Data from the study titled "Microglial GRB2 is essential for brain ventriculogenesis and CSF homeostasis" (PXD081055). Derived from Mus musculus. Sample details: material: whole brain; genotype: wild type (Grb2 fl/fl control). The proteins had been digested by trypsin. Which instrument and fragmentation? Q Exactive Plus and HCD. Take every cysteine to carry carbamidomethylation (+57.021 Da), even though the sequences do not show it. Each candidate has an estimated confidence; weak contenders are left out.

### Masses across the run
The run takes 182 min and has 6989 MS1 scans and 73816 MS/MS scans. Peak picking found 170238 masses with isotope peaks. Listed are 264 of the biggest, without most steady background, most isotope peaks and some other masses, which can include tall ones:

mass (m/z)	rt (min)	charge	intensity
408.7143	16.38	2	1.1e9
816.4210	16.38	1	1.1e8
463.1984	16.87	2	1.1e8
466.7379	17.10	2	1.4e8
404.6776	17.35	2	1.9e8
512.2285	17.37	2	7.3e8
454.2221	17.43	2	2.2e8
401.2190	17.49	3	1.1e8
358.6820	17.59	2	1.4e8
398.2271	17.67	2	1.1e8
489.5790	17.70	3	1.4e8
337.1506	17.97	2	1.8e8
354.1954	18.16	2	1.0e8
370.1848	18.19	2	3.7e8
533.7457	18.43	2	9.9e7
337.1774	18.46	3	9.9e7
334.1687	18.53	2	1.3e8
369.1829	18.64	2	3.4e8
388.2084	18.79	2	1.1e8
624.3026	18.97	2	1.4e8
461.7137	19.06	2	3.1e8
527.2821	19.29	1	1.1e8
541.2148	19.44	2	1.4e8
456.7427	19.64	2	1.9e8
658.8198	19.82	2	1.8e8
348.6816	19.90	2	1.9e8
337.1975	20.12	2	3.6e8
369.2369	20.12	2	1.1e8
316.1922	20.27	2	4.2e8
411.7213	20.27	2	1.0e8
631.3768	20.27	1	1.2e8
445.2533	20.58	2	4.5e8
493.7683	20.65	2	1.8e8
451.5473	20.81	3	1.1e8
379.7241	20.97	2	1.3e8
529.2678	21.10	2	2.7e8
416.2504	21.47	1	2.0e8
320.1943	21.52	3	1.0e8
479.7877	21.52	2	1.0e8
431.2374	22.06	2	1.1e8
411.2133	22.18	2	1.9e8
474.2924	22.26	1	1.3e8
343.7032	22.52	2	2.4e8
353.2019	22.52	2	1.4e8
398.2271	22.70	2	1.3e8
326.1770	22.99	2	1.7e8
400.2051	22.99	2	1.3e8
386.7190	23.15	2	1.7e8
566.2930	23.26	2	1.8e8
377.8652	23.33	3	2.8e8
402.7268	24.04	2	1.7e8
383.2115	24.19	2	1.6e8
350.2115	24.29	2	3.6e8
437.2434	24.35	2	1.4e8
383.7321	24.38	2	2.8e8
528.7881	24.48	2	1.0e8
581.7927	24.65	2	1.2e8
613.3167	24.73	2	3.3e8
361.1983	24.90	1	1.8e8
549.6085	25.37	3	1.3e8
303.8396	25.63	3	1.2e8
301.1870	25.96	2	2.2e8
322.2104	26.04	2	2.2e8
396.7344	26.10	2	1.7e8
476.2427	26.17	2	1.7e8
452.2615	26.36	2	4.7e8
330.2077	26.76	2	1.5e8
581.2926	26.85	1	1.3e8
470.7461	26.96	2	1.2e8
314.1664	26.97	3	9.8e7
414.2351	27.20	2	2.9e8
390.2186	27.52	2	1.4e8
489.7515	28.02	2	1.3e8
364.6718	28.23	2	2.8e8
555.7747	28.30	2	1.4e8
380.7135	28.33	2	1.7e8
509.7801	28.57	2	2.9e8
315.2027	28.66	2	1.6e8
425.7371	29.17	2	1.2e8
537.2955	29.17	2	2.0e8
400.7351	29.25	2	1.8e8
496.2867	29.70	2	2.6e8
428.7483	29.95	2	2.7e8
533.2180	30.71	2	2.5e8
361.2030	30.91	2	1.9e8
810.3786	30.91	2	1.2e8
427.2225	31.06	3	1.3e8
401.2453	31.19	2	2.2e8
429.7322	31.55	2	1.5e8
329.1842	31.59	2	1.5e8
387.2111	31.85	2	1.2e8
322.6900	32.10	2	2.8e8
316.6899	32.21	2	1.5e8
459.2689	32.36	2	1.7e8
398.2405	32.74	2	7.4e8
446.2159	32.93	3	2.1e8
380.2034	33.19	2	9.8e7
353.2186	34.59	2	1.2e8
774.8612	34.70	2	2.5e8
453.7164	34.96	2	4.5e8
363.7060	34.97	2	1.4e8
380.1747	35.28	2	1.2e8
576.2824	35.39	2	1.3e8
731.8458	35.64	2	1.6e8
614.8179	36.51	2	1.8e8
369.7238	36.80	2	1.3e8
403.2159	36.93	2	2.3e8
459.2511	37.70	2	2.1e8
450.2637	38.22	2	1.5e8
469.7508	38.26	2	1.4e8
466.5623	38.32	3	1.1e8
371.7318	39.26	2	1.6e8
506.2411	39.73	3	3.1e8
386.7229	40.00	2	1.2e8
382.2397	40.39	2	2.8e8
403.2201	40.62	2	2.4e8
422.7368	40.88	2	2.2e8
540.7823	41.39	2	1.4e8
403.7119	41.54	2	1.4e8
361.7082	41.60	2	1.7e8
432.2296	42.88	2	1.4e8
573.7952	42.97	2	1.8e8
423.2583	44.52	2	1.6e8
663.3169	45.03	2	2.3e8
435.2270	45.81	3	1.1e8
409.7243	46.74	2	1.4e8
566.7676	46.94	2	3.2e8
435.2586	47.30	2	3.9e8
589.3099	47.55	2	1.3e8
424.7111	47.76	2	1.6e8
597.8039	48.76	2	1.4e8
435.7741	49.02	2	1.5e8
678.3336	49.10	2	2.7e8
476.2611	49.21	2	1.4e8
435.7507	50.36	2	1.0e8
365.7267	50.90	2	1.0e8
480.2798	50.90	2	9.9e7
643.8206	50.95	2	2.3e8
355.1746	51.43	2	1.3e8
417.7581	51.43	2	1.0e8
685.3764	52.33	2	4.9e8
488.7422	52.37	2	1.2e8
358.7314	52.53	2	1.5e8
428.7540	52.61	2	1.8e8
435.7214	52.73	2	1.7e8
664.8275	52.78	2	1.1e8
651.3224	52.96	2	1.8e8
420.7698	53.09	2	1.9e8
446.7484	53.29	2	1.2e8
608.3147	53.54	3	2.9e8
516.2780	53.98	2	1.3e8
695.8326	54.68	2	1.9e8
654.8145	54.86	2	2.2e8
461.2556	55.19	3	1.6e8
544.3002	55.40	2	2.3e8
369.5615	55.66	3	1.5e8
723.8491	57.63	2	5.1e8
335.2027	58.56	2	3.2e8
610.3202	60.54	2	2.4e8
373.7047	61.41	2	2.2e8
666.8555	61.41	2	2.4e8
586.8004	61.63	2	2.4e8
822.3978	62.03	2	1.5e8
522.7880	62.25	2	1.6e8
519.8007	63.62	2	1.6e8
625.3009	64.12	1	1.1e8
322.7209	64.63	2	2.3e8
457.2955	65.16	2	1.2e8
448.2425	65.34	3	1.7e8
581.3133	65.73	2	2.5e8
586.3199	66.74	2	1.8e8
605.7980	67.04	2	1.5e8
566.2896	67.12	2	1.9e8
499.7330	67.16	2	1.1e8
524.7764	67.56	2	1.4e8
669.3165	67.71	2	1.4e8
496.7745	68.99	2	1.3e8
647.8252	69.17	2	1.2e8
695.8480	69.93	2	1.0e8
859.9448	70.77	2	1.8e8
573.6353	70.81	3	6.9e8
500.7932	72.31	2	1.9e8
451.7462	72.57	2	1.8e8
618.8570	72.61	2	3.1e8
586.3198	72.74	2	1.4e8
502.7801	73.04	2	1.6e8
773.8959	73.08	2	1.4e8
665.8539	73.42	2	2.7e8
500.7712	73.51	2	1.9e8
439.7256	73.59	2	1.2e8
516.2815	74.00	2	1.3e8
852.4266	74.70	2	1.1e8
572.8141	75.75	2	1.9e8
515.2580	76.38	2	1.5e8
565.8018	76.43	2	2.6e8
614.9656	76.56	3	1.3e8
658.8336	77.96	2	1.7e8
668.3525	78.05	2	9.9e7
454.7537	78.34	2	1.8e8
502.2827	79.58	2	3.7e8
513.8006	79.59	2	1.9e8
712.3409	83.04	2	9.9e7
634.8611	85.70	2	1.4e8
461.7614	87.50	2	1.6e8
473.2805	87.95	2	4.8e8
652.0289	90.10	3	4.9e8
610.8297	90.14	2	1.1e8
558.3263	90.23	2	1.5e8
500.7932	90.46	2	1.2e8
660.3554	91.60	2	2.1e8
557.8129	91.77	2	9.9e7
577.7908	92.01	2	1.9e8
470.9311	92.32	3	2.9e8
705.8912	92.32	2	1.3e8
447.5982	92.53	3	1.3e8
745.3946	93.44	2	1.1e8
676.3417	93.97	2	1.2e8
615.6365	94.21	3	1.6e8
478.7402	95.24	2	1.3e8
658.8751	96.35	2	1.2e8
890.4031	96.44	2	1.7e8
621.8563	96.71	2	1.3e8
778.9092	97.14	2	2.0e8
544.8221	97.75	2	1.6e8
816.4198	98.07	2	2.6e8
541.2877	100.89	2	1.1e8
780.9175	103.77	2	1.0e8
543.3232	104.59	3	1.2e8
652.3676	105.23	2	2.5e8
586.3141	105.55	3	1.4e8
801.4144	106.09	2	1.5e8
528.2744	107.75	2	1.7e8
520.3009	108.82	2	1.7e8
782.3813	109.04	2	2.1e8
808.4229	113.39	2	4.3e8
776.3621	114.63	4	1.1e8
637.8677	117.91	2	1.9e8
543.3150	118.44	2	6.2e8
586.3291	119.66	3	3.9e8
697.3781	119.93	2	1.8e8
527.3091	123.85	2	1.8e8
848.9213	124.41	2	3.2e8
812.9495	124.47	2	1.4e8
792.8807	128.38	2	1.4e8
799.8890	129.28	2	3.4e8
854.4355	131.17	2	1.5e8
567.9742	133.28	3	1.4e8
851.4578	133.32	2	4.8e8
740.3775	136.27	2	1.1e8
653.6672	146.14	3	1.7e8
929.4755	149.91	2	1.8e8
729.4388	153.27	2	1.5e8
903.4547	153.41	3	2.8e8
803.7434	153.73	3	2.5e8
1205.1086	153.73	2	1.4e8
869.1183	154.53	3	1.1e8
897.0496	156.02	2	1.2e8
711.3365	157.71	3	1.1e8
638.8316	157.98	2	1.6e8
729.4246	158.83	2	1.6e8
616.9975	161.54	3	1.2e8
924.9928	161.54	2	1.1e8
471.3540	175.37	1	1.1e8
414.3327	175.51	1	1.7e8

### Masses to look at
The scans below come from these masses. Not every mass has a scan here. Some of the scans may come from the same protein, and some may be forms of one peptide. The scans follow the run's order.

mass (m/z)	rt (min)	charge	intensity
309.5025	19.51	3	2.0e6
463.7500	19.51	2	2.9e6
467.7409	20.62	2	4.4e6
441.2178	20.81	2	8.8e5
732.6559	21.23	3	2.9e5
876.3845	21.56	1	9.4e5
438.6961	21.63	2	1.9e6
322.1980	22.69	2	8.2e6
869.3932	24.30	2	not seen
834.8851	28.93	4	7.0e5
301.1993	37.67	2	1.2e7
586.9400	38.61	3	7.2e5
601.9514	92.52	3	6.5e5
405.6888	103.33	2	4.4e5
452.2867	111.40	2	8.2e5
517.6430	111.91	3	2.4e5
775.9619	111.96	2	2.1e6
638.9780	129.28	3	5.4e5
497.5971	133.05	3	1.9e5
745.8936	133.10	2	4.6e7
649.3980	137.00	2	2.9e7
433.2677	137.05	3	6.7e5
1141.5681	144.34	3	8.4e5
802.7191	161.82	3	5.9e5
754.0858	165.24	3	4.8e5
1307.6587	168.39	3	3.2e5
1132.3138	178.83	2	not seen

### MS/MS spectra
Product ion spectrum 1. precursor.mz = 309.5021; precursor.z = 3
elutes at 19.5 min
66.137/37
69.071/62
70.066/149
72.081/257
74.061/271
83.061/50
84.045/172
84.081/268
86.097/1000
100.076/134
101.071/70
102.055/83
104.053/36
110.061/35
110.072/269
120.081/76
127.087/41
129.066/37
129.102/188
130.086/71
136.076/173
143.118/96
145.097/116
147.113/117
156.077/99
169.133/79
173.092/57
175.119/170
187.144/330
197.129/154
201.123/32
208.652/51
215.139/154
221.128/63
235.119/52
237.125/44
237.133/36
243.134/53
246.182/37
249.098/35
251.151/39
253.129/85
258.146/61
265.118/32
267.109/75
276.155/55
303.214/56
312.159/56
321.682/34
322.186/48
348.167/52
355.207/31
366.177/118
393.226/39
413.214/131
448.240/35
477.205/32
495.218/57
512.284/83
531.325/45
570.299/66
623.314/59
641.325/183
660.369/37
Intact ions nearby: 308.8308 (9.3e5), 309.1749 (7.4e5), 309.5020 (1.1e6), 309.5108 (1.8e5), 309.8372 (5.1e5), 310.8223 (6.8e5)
Proposed peptide: ATIEVHEK 99%
Peak annotations:
72.081,imm V
74.061,y1^2
84.045,imm E-H2O
84.081,imm K-NH3
86.097,imm L/I
102.055,imm E
110.072,imm H
129.102,y1-H2O
130.086,y1-NH3
145.097,a2
147.113,y1
173.092,b2
187.144,int(TI-CO)
197.129,int(TI-H2O)
215.139,int(TI)
237.133,int(VH)
243.134,int(IE)
249.098,int(HE-H2O)
258.146,y2-H2O
267.109,int(HE)
276.155,y2
312.159,y5-H2O^2
348.167,int(EVH-H2O)
366.177,int(EVH)
413.214,y3
495.218,int(EVHE)
512.284,y4
623.314,y5-H2O
641.325,y5

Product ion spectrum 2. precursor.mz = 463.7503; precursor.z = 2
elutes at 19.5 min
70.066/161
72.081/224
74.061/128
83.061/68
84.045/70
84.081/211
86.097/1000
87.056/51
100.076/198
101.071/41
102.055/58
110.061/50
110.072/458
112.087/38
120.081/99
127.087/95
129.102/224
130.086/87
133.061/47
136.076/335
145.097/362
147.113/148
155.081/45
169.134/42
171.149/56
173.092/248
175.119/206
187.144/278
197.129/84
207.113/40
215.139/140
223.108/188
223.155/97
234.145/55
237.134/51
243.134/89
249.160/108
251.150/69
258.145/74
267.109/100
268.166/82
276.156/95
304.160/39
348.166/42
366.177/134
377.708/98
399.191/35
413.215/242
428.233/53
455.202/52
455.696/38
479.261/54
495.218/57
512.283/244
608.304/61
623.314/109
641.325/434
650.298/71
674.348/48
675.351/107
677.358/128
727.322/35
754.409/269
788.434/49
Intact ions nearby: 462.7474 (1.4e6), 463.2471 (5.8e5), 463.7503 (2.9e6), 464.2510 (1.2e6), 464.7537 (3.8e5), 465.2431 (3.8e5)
The same neutral mass as scan 1, at another charge and at about the same time. Shared peaks include scan 1's b2, y1, y2, y3, y4 and y5.
Proposed peptide: ATIEVHEK 99%
Peak annotations:
72.081,imm V
74.061,imm T
84.045,imm E-H2O
84.081,imm K-NH3
86.097,imm L/I
102.055,imm E
110.072,imm H
129.102,y1-H2O
130.086,y1-NH3
145.097,a2
147.113,y1
155.081,b2-H2O
173.092,b2
187.144,int(TI-CO)
197.129,int(TI-H2O)
215.139,int(TI)
237.134,int(VH)
243.134,int(IE)
258.145,y2-H2O
267.109,int(HE)
268.166,b3-H2O
276.156,y2
348.166,int(EVH-H2O)
366.177,int(EVH)
377.708,y6^2
413.215,y3
428.233,y7^2
479.261,int(IEVH)
495.218,int(EVHE)
512.283,y4
623.314,y5-H2O
641.325,y5
754.409,y6

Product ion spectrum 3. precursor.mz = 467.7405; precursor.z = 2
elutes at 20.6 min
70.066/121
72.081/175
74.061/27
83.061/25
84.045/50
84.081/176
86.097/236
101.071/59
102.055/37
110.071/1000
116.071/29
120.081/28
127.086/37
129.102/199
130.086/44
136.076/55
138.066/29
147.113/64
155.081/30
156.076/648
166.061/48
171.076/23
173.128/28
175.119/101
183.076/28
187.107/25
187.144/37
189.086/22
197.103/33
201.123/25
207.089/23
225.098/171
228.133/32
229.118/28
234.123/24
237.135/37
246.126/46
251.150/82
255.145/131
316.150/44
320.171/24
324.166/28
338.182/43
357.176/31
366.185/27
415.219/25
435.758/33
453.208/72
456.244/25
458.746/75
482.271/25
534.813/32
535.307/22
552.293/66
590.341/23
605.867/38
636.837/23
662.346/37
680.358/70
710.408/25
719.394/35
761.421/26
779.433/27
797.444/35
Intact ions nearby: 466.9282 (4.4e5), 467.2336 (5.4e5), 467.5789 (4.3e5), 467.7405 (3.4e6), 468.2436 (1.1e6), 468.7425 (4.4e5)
Proposed peptide: HSVEVQVH 95%
Peak annotations:
72.081,imm V
84.045,imm E-H2O
101.071,imm Q
102.055,imm E
110.071,imm H
138.066,y1-H2O
156.076,y1
187.107,int(SV)
197.103,a2
201.123,int(VE-CO)
207.089,b2-H2O
225.098,b2
228.133,int(VQ)
229.118,int(VE)
237.135,y2-H2O
255.145,y2
316.150,int(SVE)
324.166,b3
357.176,int(EVQ)
415.219,int(SVEV)
453.208,b4
456.244,int(VEVQ)
482.271,y4

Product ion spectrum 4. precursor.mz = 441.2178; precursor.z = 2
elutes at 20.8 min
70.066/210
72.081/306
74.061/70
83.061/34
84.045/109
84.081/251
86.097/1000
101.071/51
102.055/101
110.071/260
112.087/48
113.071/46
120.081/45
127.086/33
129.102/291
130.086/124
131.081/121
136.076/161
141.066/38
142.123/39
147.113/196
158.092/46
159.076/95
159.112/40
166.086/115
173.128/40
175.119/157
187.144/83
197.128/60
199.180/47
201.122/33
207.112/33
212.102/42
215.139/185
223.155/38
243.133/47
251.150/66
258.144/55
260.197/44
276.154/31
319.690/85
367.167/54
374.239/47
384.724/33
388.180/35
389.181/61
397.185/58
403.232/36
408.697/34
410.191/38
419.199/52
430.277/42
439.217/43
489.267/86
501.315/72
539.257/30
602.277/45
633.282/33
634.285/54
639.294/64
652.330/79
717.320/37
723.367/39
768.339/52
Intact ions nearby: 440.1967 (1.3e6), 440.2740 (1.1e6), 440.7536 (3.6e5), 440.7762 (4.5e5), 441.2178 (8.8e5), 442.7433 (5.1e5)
Proposed peptide: LEEAYEK 70%; or IEEAYEK 30%
The I/L forms fit the peaks equally well.
Peak annotations (top candidate):
84.045,imm E-H2O
84.081,imm K-NH3
86.097,imm L/I
102.055,imm E
129.102,y1-H2O
130.086,y1-NH3
136.076,imm Y
147.113,y1
215.139,a2
243.133,b2
258.144,y2-H2O
276.154,y2
439.217,y3
639.294,y5
768.339,y6

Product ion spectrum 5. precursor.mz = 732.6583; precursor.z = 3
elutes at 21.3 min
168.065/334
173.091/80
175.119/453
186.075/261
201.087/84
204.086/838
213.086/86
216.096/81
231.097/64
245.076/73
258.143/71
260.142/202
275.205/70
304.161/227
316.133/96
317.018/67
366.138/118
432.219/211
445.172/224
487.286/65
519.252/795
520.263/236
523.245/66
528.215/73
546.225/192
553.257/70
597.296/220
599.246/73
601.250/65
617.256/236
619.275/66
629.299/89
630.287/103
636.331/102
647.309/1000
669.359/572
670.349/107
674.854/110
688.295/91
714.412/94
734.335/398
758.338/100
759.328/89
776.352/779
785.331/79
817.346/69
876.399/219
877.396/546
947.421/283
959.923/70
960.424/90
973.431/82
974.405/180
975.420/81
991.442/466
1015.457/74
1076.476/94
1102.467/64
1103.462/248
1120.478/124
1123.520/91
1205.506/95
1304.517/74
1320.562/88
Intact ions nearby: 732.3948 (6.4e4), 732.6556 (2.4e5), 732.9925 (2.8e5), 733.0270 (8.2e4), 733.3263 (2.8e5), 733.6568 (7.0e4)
Proposed peptide: MKPAM[+15.9949]ETAAEENTEQSQER 95%
Peak annotations:
173.091,int(TA)
175.119,y1
201.087,int(AE)
213.086,int(ET-H2O)
216.096,int(NT)
231.097,int(ET)
260.142,b2
304.161,y2
316.133,int(PAM[+15.9949])
432.219,y3
445.172,int(PAM[+15.9949]E)
519.252,y4
546.225,int(PAM[+15.9949]ET)
617.256,int(PAM[+15.9949]ETA)
629.299,y5-H2O
630.287,y5-NH3
647.309,y5
758.338,y6-H2O
759.328,y6-NH3
776.352,y6
876.399,b8
877.396,y7
947.421,b9
973.431,y8-H2O
974.405,y8-NH3
991.442,y8
1076.476,b10
1102.467,y9-H2O
1103.462,y9-NH3
1120.478,y9
1205.506,b11
1320.562,y11

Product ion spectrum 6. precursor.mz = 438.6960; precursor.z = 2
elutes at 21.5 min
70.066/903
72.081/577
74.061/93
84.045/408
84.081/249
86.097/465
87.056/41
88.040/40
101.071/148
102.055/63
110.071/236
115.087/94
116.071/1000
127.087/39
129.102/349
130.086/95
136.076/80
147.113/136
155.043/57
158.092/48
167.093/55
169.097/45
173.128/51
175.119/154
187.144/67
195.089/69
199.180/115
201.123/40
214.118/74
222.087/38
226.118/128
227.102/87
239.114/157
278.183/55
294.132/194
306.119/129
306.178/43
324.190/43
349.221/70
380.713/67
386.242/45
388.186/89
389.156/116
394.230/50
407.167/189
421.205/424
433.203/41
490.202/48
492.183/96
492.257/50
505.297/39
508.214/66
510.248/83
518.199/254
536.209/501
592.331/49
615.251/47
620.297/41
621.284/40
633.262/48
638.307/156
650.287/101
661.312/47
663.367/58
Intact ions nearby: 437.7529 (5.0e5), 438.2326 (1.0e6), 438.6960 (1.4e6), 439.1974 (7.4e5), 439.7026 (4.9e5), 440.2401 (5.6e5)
Proposed peptide: [-17.0265]-QGHTEPQP 99%
Peak annotations:
70.066,imm P
74.061,imm T
84.045,a1
101.071,imm Q
102.055,imm E
110.071,imm H
116.071,y1
167.093,int(GH-CO)
195.089,int(GH)
226.118,y2-H2O
227.102,y2-NH3
239.114,int(HT)
306.119,b3
389.156,b4-H2O
407.167,b4
508.214,a5
518.199,b5-H2O
536.209,b5
615.251,b6-H2O
633.262,b6

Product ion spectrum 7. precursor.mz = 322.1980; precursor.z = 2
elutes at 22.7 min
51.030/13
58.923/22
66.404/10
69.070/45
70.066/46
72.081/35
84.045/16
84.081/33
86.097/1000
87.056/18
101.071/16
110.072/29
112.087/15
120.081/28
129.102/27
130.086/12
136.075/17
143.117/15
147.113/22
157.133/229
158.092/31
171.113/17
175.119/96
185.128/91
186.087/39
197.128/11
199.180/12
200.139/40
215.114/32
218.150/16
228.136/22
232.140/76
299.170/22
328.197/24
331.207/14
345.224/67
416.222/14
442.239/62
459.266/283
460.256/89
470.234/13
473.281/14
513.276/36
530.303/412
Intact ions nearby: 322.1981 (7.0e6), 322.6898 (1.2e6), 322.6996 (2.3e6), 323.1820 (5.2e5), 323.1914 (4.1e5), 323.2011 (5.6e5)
Proposed peptide: IAGGAVR 75%; or something unlisted 25%
Peak annotations:
72.081,imm V
86.097,imm L/I
112.087,imm R-NH3
143.117,int(AV-CO)
157.133,a2
158.092,y1-NH3
171.113,int(AV)
175.119,y1
185.128,b2
186.087,int(AGG)
228.136,int(GAV)
299.170,b4
328.197,y3-NH3
345.224,y3
442.239,y5-NH3
459.266,y5
513.276,y6-NH3
530.303,y6

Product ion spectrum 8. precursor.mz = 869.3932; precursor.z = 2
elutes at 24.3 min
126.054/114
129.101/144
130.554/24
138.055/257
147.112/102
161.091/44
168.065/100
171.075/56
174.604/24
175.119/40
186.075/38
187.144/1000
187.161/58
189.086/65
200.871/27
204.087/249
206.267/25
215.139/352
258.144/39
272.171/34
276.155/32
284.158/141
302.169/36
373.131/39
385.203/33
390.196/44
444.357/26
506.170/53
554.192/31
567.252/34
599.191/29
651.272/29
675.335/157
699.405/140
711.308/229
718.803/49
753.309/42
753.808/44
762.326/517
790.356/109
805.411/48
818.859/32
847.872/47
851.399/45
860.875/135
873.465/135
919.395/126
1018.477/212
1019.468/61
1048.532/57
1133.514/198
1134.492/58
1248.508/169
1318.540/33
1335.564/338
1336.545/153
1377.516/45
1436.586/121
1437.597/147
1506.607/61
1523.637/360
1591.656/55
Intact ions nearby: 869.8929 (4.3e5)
Proposed peptide: TLSTSDDVEDRENEK 99%
Peak annotations:
129.101,y1-H2O
147.112,y1
161.091,int(ST-CO)
171.075,int(ST-H2O)
187.144,a2
189.086,int(ST)
215.139,b2
258.144,y2-H2O
276.155,y2
284.158,b3-H2O
302.169,b3
373.131,int(ENE)
385.203,b4-H2O
390.196,y3
567.252,y9^2
675.335,y5
718.803,y12^2
753.309,y13-H2O^2
753.808,y13-NH3^2
762.326,y13^2
790.356,y6
818.859,y14^2
860.875,precursor-NH3^2
919.395,y7
1018.477,y8
1133.514,y9
1248.508,y10
1318.540,y11-NH3
1335.564,y11
1436.586,y12
1437.597,y12 iso1
1506.607,y13-NH3
1523.637,y13
1591.656,b14

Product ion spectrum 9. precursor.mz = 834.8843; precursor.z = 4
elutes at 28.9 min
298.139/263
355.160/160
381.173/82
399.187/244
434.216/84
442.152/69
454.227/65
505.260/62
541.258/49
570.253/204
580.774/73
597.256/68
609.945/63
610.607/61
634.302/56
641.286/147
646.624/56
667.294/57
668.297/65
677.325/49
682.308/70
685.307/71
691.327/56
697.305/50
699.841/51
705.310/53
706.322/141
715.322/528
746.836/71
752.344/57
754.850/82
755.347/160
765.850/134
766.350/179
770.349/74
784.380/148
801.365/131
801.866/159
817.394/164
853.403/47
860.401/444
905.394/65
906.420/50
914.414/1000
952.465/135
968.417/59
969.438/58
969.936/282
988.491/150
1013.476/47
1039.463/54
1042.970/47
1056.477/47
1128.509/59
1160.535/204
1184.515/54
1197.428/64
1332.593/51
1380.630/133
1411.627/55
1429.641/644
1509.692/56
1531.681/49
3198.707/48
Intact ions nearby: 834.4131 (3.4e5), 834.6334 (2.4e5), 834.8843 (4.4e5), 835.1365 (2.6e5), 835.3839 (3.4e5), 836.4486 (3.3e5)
Proposed peptide: VPQESKDPAEGNGAQPEATPGDGDKPEETQEK isolated at M+1 50%; or VPQESKDPAEGNGAQ[+0.9840]PEATPGDGDKPEETQEK 30%; or VPQESKDPAEGN[+0.9840]GAQPEATPGDGDKPEETQEK 10%
Peak annotations (top candidate):
298.139,int(PAE)
355.160,int(PQE)
399.187,int(PEAT)
442.152,int(PGDGD)
454.227,b4
505.260,y4
541.258,b5
570.253,int(PGDGDK)
580.774,y10^2
609.945,y17^3
634.302,y5
682.308,b14-NH3^2
706.322,y13-H2O^2
715.322,y13^2
752.344,y22^3
754.850,b15^2
755.347,b15^2 iso1
765.850,y14^2
766.350,y14^2 iso1
784.380,b7
801.365,y15^2
801.866,y15^2 iso1
860.401,y7
914.414,y17^2
952.465,b9
969.438,y18-H2O^2
969.936,y18-NH3^2
988.491,y8
1160.535,y10
1332.593,y12
1380.630,b14
1411.627,y13-H2O
1429.641,y13

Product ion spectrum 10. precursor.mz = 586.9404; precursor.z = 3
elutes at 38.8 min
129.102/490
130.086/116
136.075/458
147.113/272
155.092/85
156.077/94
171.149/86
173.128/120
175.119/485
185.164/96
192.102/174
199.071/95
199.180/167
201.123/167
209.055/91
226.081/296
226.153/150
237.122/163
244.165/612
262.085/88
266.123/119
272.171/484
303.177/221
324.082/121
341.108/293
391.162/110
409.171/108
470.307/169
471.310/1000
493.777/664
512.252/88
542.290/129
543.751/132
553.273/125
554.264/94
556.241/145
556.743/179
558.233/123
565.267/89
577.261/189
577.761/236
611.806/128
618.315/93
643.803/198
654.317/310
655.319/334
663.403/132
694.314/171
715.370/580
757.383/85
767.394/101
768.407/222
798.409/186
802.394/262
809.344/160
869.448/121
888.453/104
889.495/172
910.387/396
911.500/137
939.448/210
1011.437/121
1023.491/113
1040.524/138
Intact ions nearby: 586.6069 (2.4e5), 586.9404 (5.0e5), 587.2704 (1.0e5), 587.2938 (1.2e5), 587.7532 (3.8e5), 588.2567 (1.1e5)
Proposed peptide: ENDLSIM[+15.9949]HSPSASEPK isolated at M+1 99%
Peak annotations:
129.102,y1-H2O
130.086,y1-NH3
147.113,y1
226.081,b2-H2O
226.153,y2-H2O
244.165,y2
341.108,b3-H2O
543.751,y10^2
611.806,y12-CH4SO^2
618.315,y6
643.803,y12^2
654.317,b6-H2O
655.319,b6-H2O iso1
715.370,y7
802.394,y8
939.448,y9

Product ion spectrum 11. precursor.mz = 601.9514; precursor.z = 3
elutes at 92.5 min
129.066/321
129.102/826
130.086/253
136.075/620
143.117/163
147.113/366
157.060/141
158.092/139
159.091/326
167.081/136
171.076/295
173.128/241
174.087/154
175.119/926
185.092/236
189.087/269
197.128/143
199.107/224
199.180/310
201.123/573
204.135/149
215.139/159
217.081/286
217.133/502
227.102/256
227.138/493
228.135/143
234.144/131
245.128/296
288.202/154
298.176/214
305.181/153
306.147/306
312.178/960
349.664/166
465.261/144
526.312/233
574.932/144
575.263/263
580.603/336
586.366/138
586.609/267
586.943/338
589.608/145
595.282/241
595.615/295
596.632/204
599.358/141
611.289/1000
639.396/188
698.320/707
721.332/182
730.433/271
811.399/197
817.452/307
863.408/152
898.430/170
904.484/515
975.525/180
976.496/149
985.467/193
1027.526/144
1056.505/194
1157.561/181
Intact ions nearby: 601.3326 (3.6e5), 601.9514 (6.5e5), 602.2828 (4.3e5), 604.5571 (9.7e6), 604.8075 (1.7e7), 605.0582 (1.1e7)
Proposed peptide: TDPFWTASSLSPSDHR 90%
Peak annotations:
158.092,y1-NH3
159.091,imm W
175.119,y1
189.087,a2
217.081,b2
298.176,int(LSP)
306.147,y5^2
312.178,y2
349.664,y6^2
611.289,y5
698.320,y6
811.399,y7
898.430,y8
985.467,y9
1056.505,y10
1157.561,y11

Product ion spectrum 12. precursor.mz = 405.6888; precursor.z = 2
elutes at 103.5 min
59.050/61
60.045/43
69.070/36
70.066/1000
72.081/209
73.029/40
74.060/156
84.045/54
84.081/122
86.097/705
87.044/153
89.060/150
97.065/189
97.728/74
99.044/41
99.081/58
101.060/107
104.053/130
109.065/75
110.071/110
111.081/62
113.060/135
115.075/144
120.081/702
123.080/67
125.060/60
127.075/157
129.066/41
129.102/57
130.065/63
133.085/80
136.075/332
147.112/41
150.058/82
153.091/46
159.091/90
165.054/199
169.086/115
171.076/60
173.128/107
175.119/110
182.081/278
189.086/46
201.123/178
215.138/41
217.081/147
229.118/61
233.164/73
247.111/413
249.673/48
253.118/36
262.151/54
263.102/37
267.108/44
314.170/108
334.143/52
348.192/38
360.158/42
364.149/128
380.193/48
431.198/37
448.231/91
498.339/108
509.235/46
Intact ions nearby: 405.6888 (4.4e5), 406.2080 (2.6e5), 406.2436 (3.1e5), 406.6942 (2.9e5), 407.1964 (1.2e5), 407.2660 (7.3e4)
Proposed peptide: no peptide assigned

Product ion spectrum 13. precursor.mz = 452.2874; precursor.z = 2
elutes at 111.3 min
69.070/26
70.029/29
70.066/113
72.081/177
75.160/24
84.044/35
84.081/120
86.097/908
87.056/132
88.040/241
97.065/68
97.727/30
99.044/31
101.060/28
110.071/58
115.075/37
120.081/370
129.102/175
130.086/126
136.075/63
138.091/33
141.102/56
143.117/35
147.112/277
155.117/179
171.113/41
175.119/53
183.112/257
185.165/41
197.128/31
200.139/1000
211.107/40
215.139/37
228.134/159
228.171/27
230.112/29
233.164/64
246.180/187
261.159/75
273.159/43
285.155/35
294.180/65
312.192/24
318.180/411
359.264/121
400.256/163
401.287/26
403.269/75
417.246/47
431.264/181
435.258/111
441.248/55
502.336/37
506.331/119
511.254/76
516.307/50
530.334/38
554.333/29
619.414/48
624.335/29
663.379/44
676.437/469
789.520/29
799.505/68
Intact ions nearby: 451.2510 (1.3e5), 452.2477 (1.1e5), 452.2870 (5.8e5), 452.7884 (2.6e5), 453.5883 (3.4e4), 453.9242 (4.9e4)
Proposed peptide: NLGLFIVK 99%
Peak annotations:
72.081,imm V
84.081,imm K-NH3
86.097,imm L/I
87.056,a1
120.081,imm F
129.102,y1-H2O
130.086,y1-NH3
143.117,int(LG-CO)
147.112,y1
171.113,int(LG)
200.139,a2
211.107,b2-NH3
228.134,b2
228.171,y2-H2O
233.164,int(LF-CO)
246.180,y2
261.159,int(LF)
285.155,b3
318.180,int(GLF)
359.264,y3
431.264,int(LGLF)
506.331,y4
619.414,y5
676.437,y6
789.520,y7

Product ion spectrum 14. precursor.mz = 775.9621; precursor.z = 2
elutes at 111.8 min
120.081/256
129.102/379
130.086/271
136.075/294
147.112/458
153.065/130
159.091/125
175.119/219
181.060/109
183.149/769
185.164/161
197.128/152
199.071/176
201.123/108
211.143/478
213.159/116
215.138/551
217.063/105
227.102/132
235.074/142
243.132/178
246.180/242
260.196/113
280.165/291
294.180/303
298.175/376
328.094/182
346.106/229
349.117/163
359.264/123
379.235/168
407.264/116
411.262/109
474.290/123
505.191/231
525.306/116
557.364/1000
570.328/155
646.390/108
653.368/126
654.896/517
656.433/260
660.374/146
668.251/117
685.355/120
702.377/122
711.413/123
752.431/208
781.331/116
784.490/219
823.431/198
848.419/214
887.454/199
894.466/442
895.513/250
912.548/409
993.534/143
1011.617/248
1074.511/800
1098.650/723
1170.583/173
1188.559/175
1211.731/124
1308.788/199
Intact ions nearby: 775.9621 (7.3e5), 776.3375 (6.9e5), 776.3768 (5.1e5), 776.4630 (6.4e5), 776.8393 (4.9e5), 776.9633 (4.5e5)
Proposed peptide: EIPLSVQQVPTIVK 99%
Peak annotations:
129.102,y1-H2O
130.086,y1-NH3
147.112,y1
215.138,a2
243.132,b2
246.180,y2
280.165,int(PLS-H2O)
298.175,int(PLS)
359.264,y3
411.262,int(IPLS)
557.364,y5
654.896,y12^2
656.433,y6
784.490,y7
912.548,y8
1011.617,y9
1098.650,y10
1211.731,y11
1308.788,y12

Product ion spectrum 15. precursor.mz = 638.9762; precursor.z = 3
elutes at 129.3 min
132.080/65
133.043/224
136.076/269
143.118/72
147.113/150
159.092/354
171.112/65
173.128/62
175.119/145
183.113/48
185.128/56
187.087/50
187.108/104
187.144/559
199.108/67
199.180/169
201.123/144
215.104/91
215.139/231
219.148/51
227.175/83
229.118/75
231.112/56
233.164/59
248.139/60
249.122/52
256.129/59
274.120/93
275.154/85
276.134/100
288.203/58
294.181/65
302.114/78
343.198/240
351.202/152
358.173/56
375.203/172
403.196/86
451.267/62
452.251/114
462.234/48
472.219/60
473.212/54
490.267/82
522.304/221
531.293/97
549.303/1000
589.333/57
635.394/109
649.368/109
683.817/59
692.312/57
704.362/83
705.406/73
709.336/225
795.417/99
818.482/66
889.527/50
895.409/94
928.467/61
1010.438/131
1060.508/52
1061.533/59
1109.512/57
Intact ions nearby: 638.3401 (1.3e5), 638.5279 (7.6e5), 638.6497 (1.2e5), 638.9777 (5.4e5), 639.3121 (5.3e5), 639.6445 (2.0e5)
Proposed peptide: SRTSVQFVDWCPTGFK 99%
Peak annotations:
133.043,imm C(cam)
147.113,y1
159.092,imm W
256.129,int(PTG)
275.154,y5^2
294.181,y2
351.202,y3
375.203,int(VQF)
403.196,int(PTGF)
452.251,y4
462.234,int(SVQF)
531.293,b5
549.303,y5
683.817,b11^2
692.312,y6-NH3
709.336,y6
895.409,y7
1010.438,y8
1109.512,y9

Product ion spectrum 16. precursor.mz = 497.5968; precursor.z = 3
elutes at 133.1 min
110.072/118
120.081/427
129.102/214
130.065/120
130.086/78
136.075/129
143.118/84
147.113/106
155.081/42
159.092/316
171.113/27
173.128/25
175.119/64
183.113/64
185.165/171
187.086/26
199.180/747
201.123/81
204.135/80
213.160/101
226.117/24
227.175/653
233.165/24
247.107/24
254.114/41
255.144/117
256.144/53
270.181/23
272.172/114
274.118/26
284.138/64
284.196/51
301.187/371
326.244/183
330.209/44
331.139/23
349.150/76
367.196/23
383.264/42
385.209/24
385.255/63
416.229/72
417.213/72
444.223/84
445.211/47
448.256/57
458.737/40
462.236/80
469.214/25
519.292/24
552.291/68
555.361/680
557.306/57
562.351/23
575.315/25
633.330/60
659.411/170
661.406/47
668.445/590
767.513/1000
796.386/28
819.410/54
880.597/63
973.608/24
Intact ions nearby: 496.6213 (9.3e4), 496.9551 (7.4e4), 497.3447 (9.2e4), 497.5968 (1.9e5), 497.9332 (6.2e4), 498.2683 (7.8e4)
Proposed peptide: QYGIIPWNAFPGK 99%
Peak annotations:
120.081,imm F
129.102,y1-H2O
130.086,y1-NH3
136.075,imm Y
147.113,y1
159.092,imm W
204.135,y2
274.118,b2-H2O
284.196,int(GII)
301.187,y3
331.139,b3-H2O
349.150,b3
444.223,b4-H2O
445.211,b4-NH3
448.256,y4
458.737,y8^2
462.236,b4
519.292,y5
557.306,b5-H2O
575.315,b5
633.330,y6
819.410,y7

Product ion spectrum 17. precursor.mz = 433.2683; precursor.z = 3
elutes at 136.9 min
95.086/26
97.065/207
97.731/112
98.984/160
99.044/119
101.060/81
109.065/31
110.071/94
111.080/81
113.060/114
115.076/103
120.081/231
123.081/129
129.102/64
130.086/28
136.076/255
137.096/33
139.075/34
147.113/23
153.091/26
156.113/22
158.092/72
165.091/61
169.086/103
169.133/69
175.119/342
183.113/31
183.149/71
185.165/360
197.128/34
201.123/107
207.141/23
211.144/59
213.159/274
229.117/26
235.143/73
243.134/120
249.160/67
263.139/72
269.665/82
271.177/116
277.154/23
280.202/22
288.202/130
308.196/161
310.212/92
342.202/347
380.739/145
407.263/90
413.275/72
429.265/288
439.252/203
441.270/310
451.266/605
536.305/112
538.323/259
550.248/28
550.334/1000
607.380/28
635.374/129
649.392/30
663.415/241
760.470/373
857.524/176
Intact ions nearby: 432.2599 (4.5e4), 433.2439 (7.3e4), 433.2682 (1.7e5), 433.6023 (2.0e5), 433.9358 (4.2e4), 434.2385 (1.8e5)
Proposed peptide: VLEVPPIVYLR 99%
Peak annotations:
136.076,imm Y
158.092,y1-NH3
169.133,int(VP-CO)
175.119,y1
183.149,int(PI-CO)
185.165,a2
197.128,int(VP)
201.123,int(EV-CO)
211.144,int(PI)
213.159,b2
229.117,int(EV)
235.143,int(VY-CO)
243.134,int(LE)
249.160,int(YL-CO)
263.139,int(VY)
271.177,y2-NH3
277.154,int(YL)
288.202,y2
308.196,int(PPI)
310.212,int(PIV)
342.202,b3
380.739,y6^2
407.263,int(VPPI)
413.275,a4
429.265,y7^2
439.252,int(LEVP)
441.270,b4
451.266,y3
538.323,b5
550.334,y4
607.380,a6
635.374,b6
649.392,precursor^2
663.415,y5
760.470,y6
857.524,y7

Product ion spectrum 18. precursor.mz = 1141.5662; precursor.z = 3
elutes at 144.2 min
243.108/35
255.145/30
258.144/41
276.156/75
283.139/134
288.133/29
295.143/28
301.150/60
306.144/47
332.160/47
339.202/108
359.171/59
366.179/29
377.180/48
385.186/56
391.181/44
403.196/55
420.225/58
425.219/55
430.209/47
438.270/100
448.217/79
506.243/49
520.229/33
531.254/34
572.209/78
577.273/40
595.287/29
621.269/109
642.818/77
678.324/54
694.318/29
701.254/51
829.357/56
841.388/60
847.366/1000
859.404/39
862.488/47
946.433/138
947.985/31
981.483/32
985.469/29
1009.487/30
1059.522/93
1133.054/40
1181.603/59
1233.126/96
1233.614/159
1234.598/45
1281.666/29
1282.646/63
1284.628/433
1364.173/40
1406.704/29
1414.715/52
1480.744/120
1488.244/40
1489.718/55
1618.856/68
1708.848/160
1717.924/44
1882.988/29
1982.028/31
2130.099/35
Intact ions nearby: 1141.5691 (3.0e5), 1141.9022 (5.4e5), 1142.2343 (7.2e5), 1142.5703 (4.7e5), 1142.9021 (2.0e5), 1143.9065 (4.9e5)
Proposed peptide: AASAFFTYVSLNQEGKPMPVPQLVPETEDEK 99%
Peak annotations:
243.108,int(NQ)
258.144,y2-H2O
276.156,y2
283.139,b4-H2O
288.133,int(SAF-H2O)
295.143,int(FF)
301.150,b4
306.144,int(SAF)
339.202,int(PQL)
366.179,int(AFF)
377.180,int(ASAF)
391.181,y3
420.225,a5
425.219,int(PMPV)
430.209,b5-H2O
438.270,int(VPQL)
448.217,b5
520.229,y4
577.273,b6-H2O
595.287,b6
621.269,y5
642.818,y11^2
678.324,b7-H2O
829.357,y7-H2O
841.388,b8-H2O
847.366,y7
859.404,b8
946.433,y8
1059.522,y9
1133.054,y20^2
1233.126,y22^2
1282.646,y23^2
1284.628,y11
1364.173,y24^2
1414.715,y25^2
1480.744,y13
1488.244,y26^2
1708.848,y15

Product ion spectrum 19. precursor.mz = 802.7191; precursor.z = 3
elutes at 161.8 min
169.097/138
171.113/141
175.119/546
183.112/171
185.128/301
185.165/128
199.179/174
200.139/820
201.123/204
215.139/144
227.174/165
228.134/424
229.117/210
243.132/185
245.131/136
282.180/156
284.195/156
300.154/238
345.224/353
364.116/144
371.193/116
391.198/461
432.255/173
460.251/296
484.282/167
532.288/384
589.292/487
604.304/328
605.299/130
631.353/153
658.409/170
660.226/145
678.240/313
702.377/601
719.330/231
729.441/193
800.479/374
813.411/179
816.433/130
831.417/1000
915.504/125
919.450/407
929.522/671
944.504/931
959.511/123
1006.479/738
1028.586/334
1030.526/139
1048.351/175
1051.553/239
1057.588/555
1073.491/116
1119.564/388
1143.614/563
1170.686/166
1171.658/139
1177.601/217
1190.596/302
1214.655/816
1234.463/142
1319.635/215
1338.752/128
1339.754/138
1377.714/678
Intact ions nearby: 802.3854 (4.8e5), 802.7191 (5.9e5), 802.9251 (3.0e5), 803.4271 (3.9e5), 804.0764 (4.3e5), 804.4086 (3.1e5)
Proposed peptide: DTM[+15.9949]ADGAWDSPALLLELEDAVR isolated at M+2 99%
Peak annotations:
175.119,y1
282.180,int(PAL)
345.224,y3
364.116,b3
460.251,y4
589.292,y5
660.226,b7-H2O
678.240,b7
702.377,y6
813.411,y7-H2O
831.417,y7
944.504,y8
1057.588,y9
1234.463,b12
1338.752,y12
1339.754,y12 iso1

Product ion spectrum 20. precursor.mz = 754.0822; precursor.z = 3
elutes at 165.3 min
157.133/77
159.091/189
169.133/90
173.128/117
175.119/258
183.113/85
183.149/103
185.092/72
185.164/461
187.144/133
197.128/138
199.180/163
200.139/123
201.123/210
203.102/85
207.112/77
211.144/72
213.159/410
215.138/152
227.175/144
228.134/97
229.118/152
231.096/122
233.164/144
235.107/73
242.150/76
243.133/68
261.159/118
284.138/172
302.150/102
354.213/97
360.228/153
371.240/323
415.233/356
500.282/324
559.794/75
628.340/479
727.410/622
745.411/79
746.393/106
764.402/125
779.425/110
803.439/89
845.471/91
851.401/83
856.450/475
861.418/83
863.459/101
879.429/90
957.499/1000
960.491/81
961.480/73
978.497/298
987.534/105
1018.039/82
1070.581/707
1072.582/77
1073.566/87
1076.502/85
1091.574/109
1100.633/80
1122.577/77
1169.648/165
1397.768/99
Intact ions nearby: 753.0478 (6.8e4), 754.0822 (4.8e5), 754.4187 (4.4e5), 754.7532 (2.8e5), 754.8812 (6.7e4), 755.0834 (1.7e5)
Proposed peptide: VLFMTTAVDLVITEVQEPVR 99%
Peak annotations:
169.133,int(PV-CO)
175.119,y1
185.092,int(TT-H2O)
185.164,a2
187.144,int(IT-CO)
197.128,int(PV)
200.139,int(VQ-CO)
201.123,int(DL-CO)
203.102,int(TT)
213.159,b2
215.138,int(IT)
228.134,int(VQ)
229.118,int(DL)
231.096,int(TE)
233.164,int(LF-CO)
261.159,int(LF)
354.213,y3-NH3
360.228,b3
371.240,y3
500.282,y4
628.340,y5
727.410,y6
746.393,b7-H2O
764.402,b7
856.450,y7
957.499,y8
960.491,b9-H2O
978.497,b9
1070.581,y9
1073.566,b10-H2O
1091.574,b10
1169.648,y10
1397.768,y12

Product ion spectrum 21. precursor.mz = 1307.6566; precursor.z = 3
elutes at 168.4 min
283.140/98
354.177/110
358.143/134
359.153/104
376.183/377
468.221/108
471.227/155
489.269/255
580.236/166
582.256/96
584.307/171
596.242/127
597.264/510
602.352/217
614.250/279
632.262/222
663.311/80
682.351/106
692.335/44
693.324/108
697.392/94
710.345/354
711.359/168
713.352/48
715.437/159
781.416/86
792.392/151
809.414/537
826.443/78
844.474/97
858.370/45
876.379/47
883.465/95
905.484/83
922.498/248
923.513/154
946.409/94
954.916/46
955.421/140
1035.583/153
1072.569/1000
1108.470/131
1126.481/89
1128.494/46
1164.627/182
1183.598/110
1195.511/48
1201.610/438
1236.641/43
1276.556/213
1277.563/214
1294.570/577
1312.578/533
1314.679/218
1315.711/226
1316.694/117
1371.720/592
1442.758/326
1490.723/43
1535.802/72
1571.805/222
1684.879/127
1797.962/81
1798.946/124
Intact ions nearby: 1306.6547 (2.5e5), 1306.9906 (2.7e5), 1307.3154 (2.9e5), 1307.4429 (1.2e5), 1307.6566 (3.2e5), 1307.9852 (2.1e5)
Proposed peptide: SGGSGQGTPFSYSVPGQANEIVLLEAGLEPMELLINDK isolated at M+3 85%; or something unlisted 15%
Peak annotations:
283.140,int(PGQ)
354.177,int(PGQA)
358.143,int(EPM)
359.153,y3-NH3
376.183,y3
468.221,int(PGQAN)
471.227,int(LEPM)
489.269,y4
582.256,int(PFSYS)
584.307,int(PMELL)
597.264,int(PGQANE)
602.352,y5
614.250,b8-H2O
632.262,b8
697.392,int(PMELLI)
715.437,y6
844.474,y7
858.370,b10-H2O
876.379,b10
1072.569,y9
1108.470,b12-H2O
1126.481,b12
1183.598,y10-H2O
1195.511,b13-H2O
1201.610,y10
1294.570,b14-H2O
1312.578,b14
1314.679,y11
1371.720,y12
1442.758,y13
1571.805,y14
1684.879,y15
1797.962,y16

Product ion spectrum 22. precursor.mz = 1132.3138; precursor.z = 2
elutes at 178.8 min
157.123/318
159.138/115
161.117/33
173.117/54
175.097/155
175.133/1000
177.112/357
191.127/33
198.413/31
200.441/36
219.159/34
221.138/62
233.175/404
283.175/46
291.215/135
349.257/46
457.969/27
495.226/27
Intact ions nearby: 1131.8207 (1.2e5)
Proposed peptide: unidentified

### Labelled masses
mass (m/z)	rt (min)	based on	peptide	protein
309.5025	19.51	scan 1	ATIEVHEK	Chl1
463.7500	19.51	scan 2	ATIEVHEK	Chl1
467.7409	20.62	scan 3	HSVEVQVH	Acot7
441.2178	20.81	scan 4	LEEAYEK (I or L uncertain)	Exoc4 (or a close relative)
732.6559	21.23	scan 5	MKPAM[+15.9949]ETAAEENTEQSQER	Gpm6b
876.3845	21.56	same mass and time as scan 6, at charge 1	[-17.0265]-QGHTEPQP	Acot7
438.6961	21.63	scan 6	[-17.0265]-QGHTEPQP	Acot7
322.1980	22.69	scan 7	IAGGAVR (uncertain)	Trnt1, if the peptide is right
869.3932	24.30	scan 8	TLSTSDDVEDRENEK	Exoc4
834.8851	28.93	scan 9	VPQESKDPAEGNGAQPEATPGDGDKPEETQEK isolated at M+1 (modification uncertain)	Ganab
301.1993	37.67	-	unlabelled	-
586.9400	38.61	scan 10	ENDLSIM[+15.9949]HSPSASEPK isolated at M+1	Astn1
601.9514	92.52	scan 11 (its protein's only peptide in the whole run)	TDPFWTASSLSPSDHR	Gdpd5 (rests on one peptide)
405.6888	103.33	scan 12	unlabelled	-
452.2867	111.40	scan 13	NLGLFIVK	Trnt1
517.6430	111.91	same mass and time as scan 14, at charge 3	EIPLSVQQVPTIVK	Chl1
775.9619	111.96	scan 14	EIPLSVQQVPTIVK	Chl1
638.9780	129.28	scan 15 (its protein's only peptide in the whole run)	SRTSVQFVDWCPTGFK	Tubal3 (rests on one peptide)
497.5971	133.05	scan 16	QYGIIPWNAFPGK	Gpm6b
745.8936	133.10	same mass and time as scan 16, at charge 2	QYGIIPWNAFPGK	Gpm6b
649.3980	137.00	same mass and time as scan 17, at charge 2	VLEVPPIVYLR	Acot7
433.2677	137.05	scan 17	VLEVPPIVYLR	Acot7
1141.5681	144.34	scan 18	AASAFFTYVSLNQEGKPMPVPQLVPETEDEK	Acot7
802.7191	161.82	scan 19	DTM[+15.9949]ADGAWDSPALLLELEDAVR isolated at M+2	Nptxr
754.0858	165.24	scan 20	VLFMTTAVDLVITEVQEPVR	Rabgap1
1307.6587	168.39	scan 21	SGGSGQGTPFSYSVPGQANEIVLLEAGLEPMELLINDK isolated at M+3	Nptxr
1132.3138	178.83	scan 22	unlabelled	-

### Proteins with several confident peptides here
- Scans 1, 2 and 14: 2 peptides of Neural cell adhesion molecule L1-like protein (Chl1, P70232). These scans cover residues 26-39 and 286-293 of its 1209 residues.
- Scans 3, 6, 17 and 18: 4 peptides of Cytosolic acyl coenzyme A thioester hydrolase (Acot7, Q91V12). These scans cover residues 135-142, 174-184, 326-356 and 374-381 of its 381 residues.
- Scans 4 and 8: 2 peptides of Exocyst complex component 4 (Exoc4, O35382). These scans cover residues 30-44 and 47-53 of its 975 residues. 1 of the peptides could also come from a close relative.
- Scans 5 and 16: 2 peptides of Neuronal membrane glycoprotein M6-b (Gpm6b, P35803). These scans cover residues 1-19 and 231-243 of its 328 residues.
- Scans 19 and 21: 2 peptides of Neuronal pentraxin receptor (Nptxr, Q99J85). These scans cover residues 172-193 and 322-359 of its 493 residues.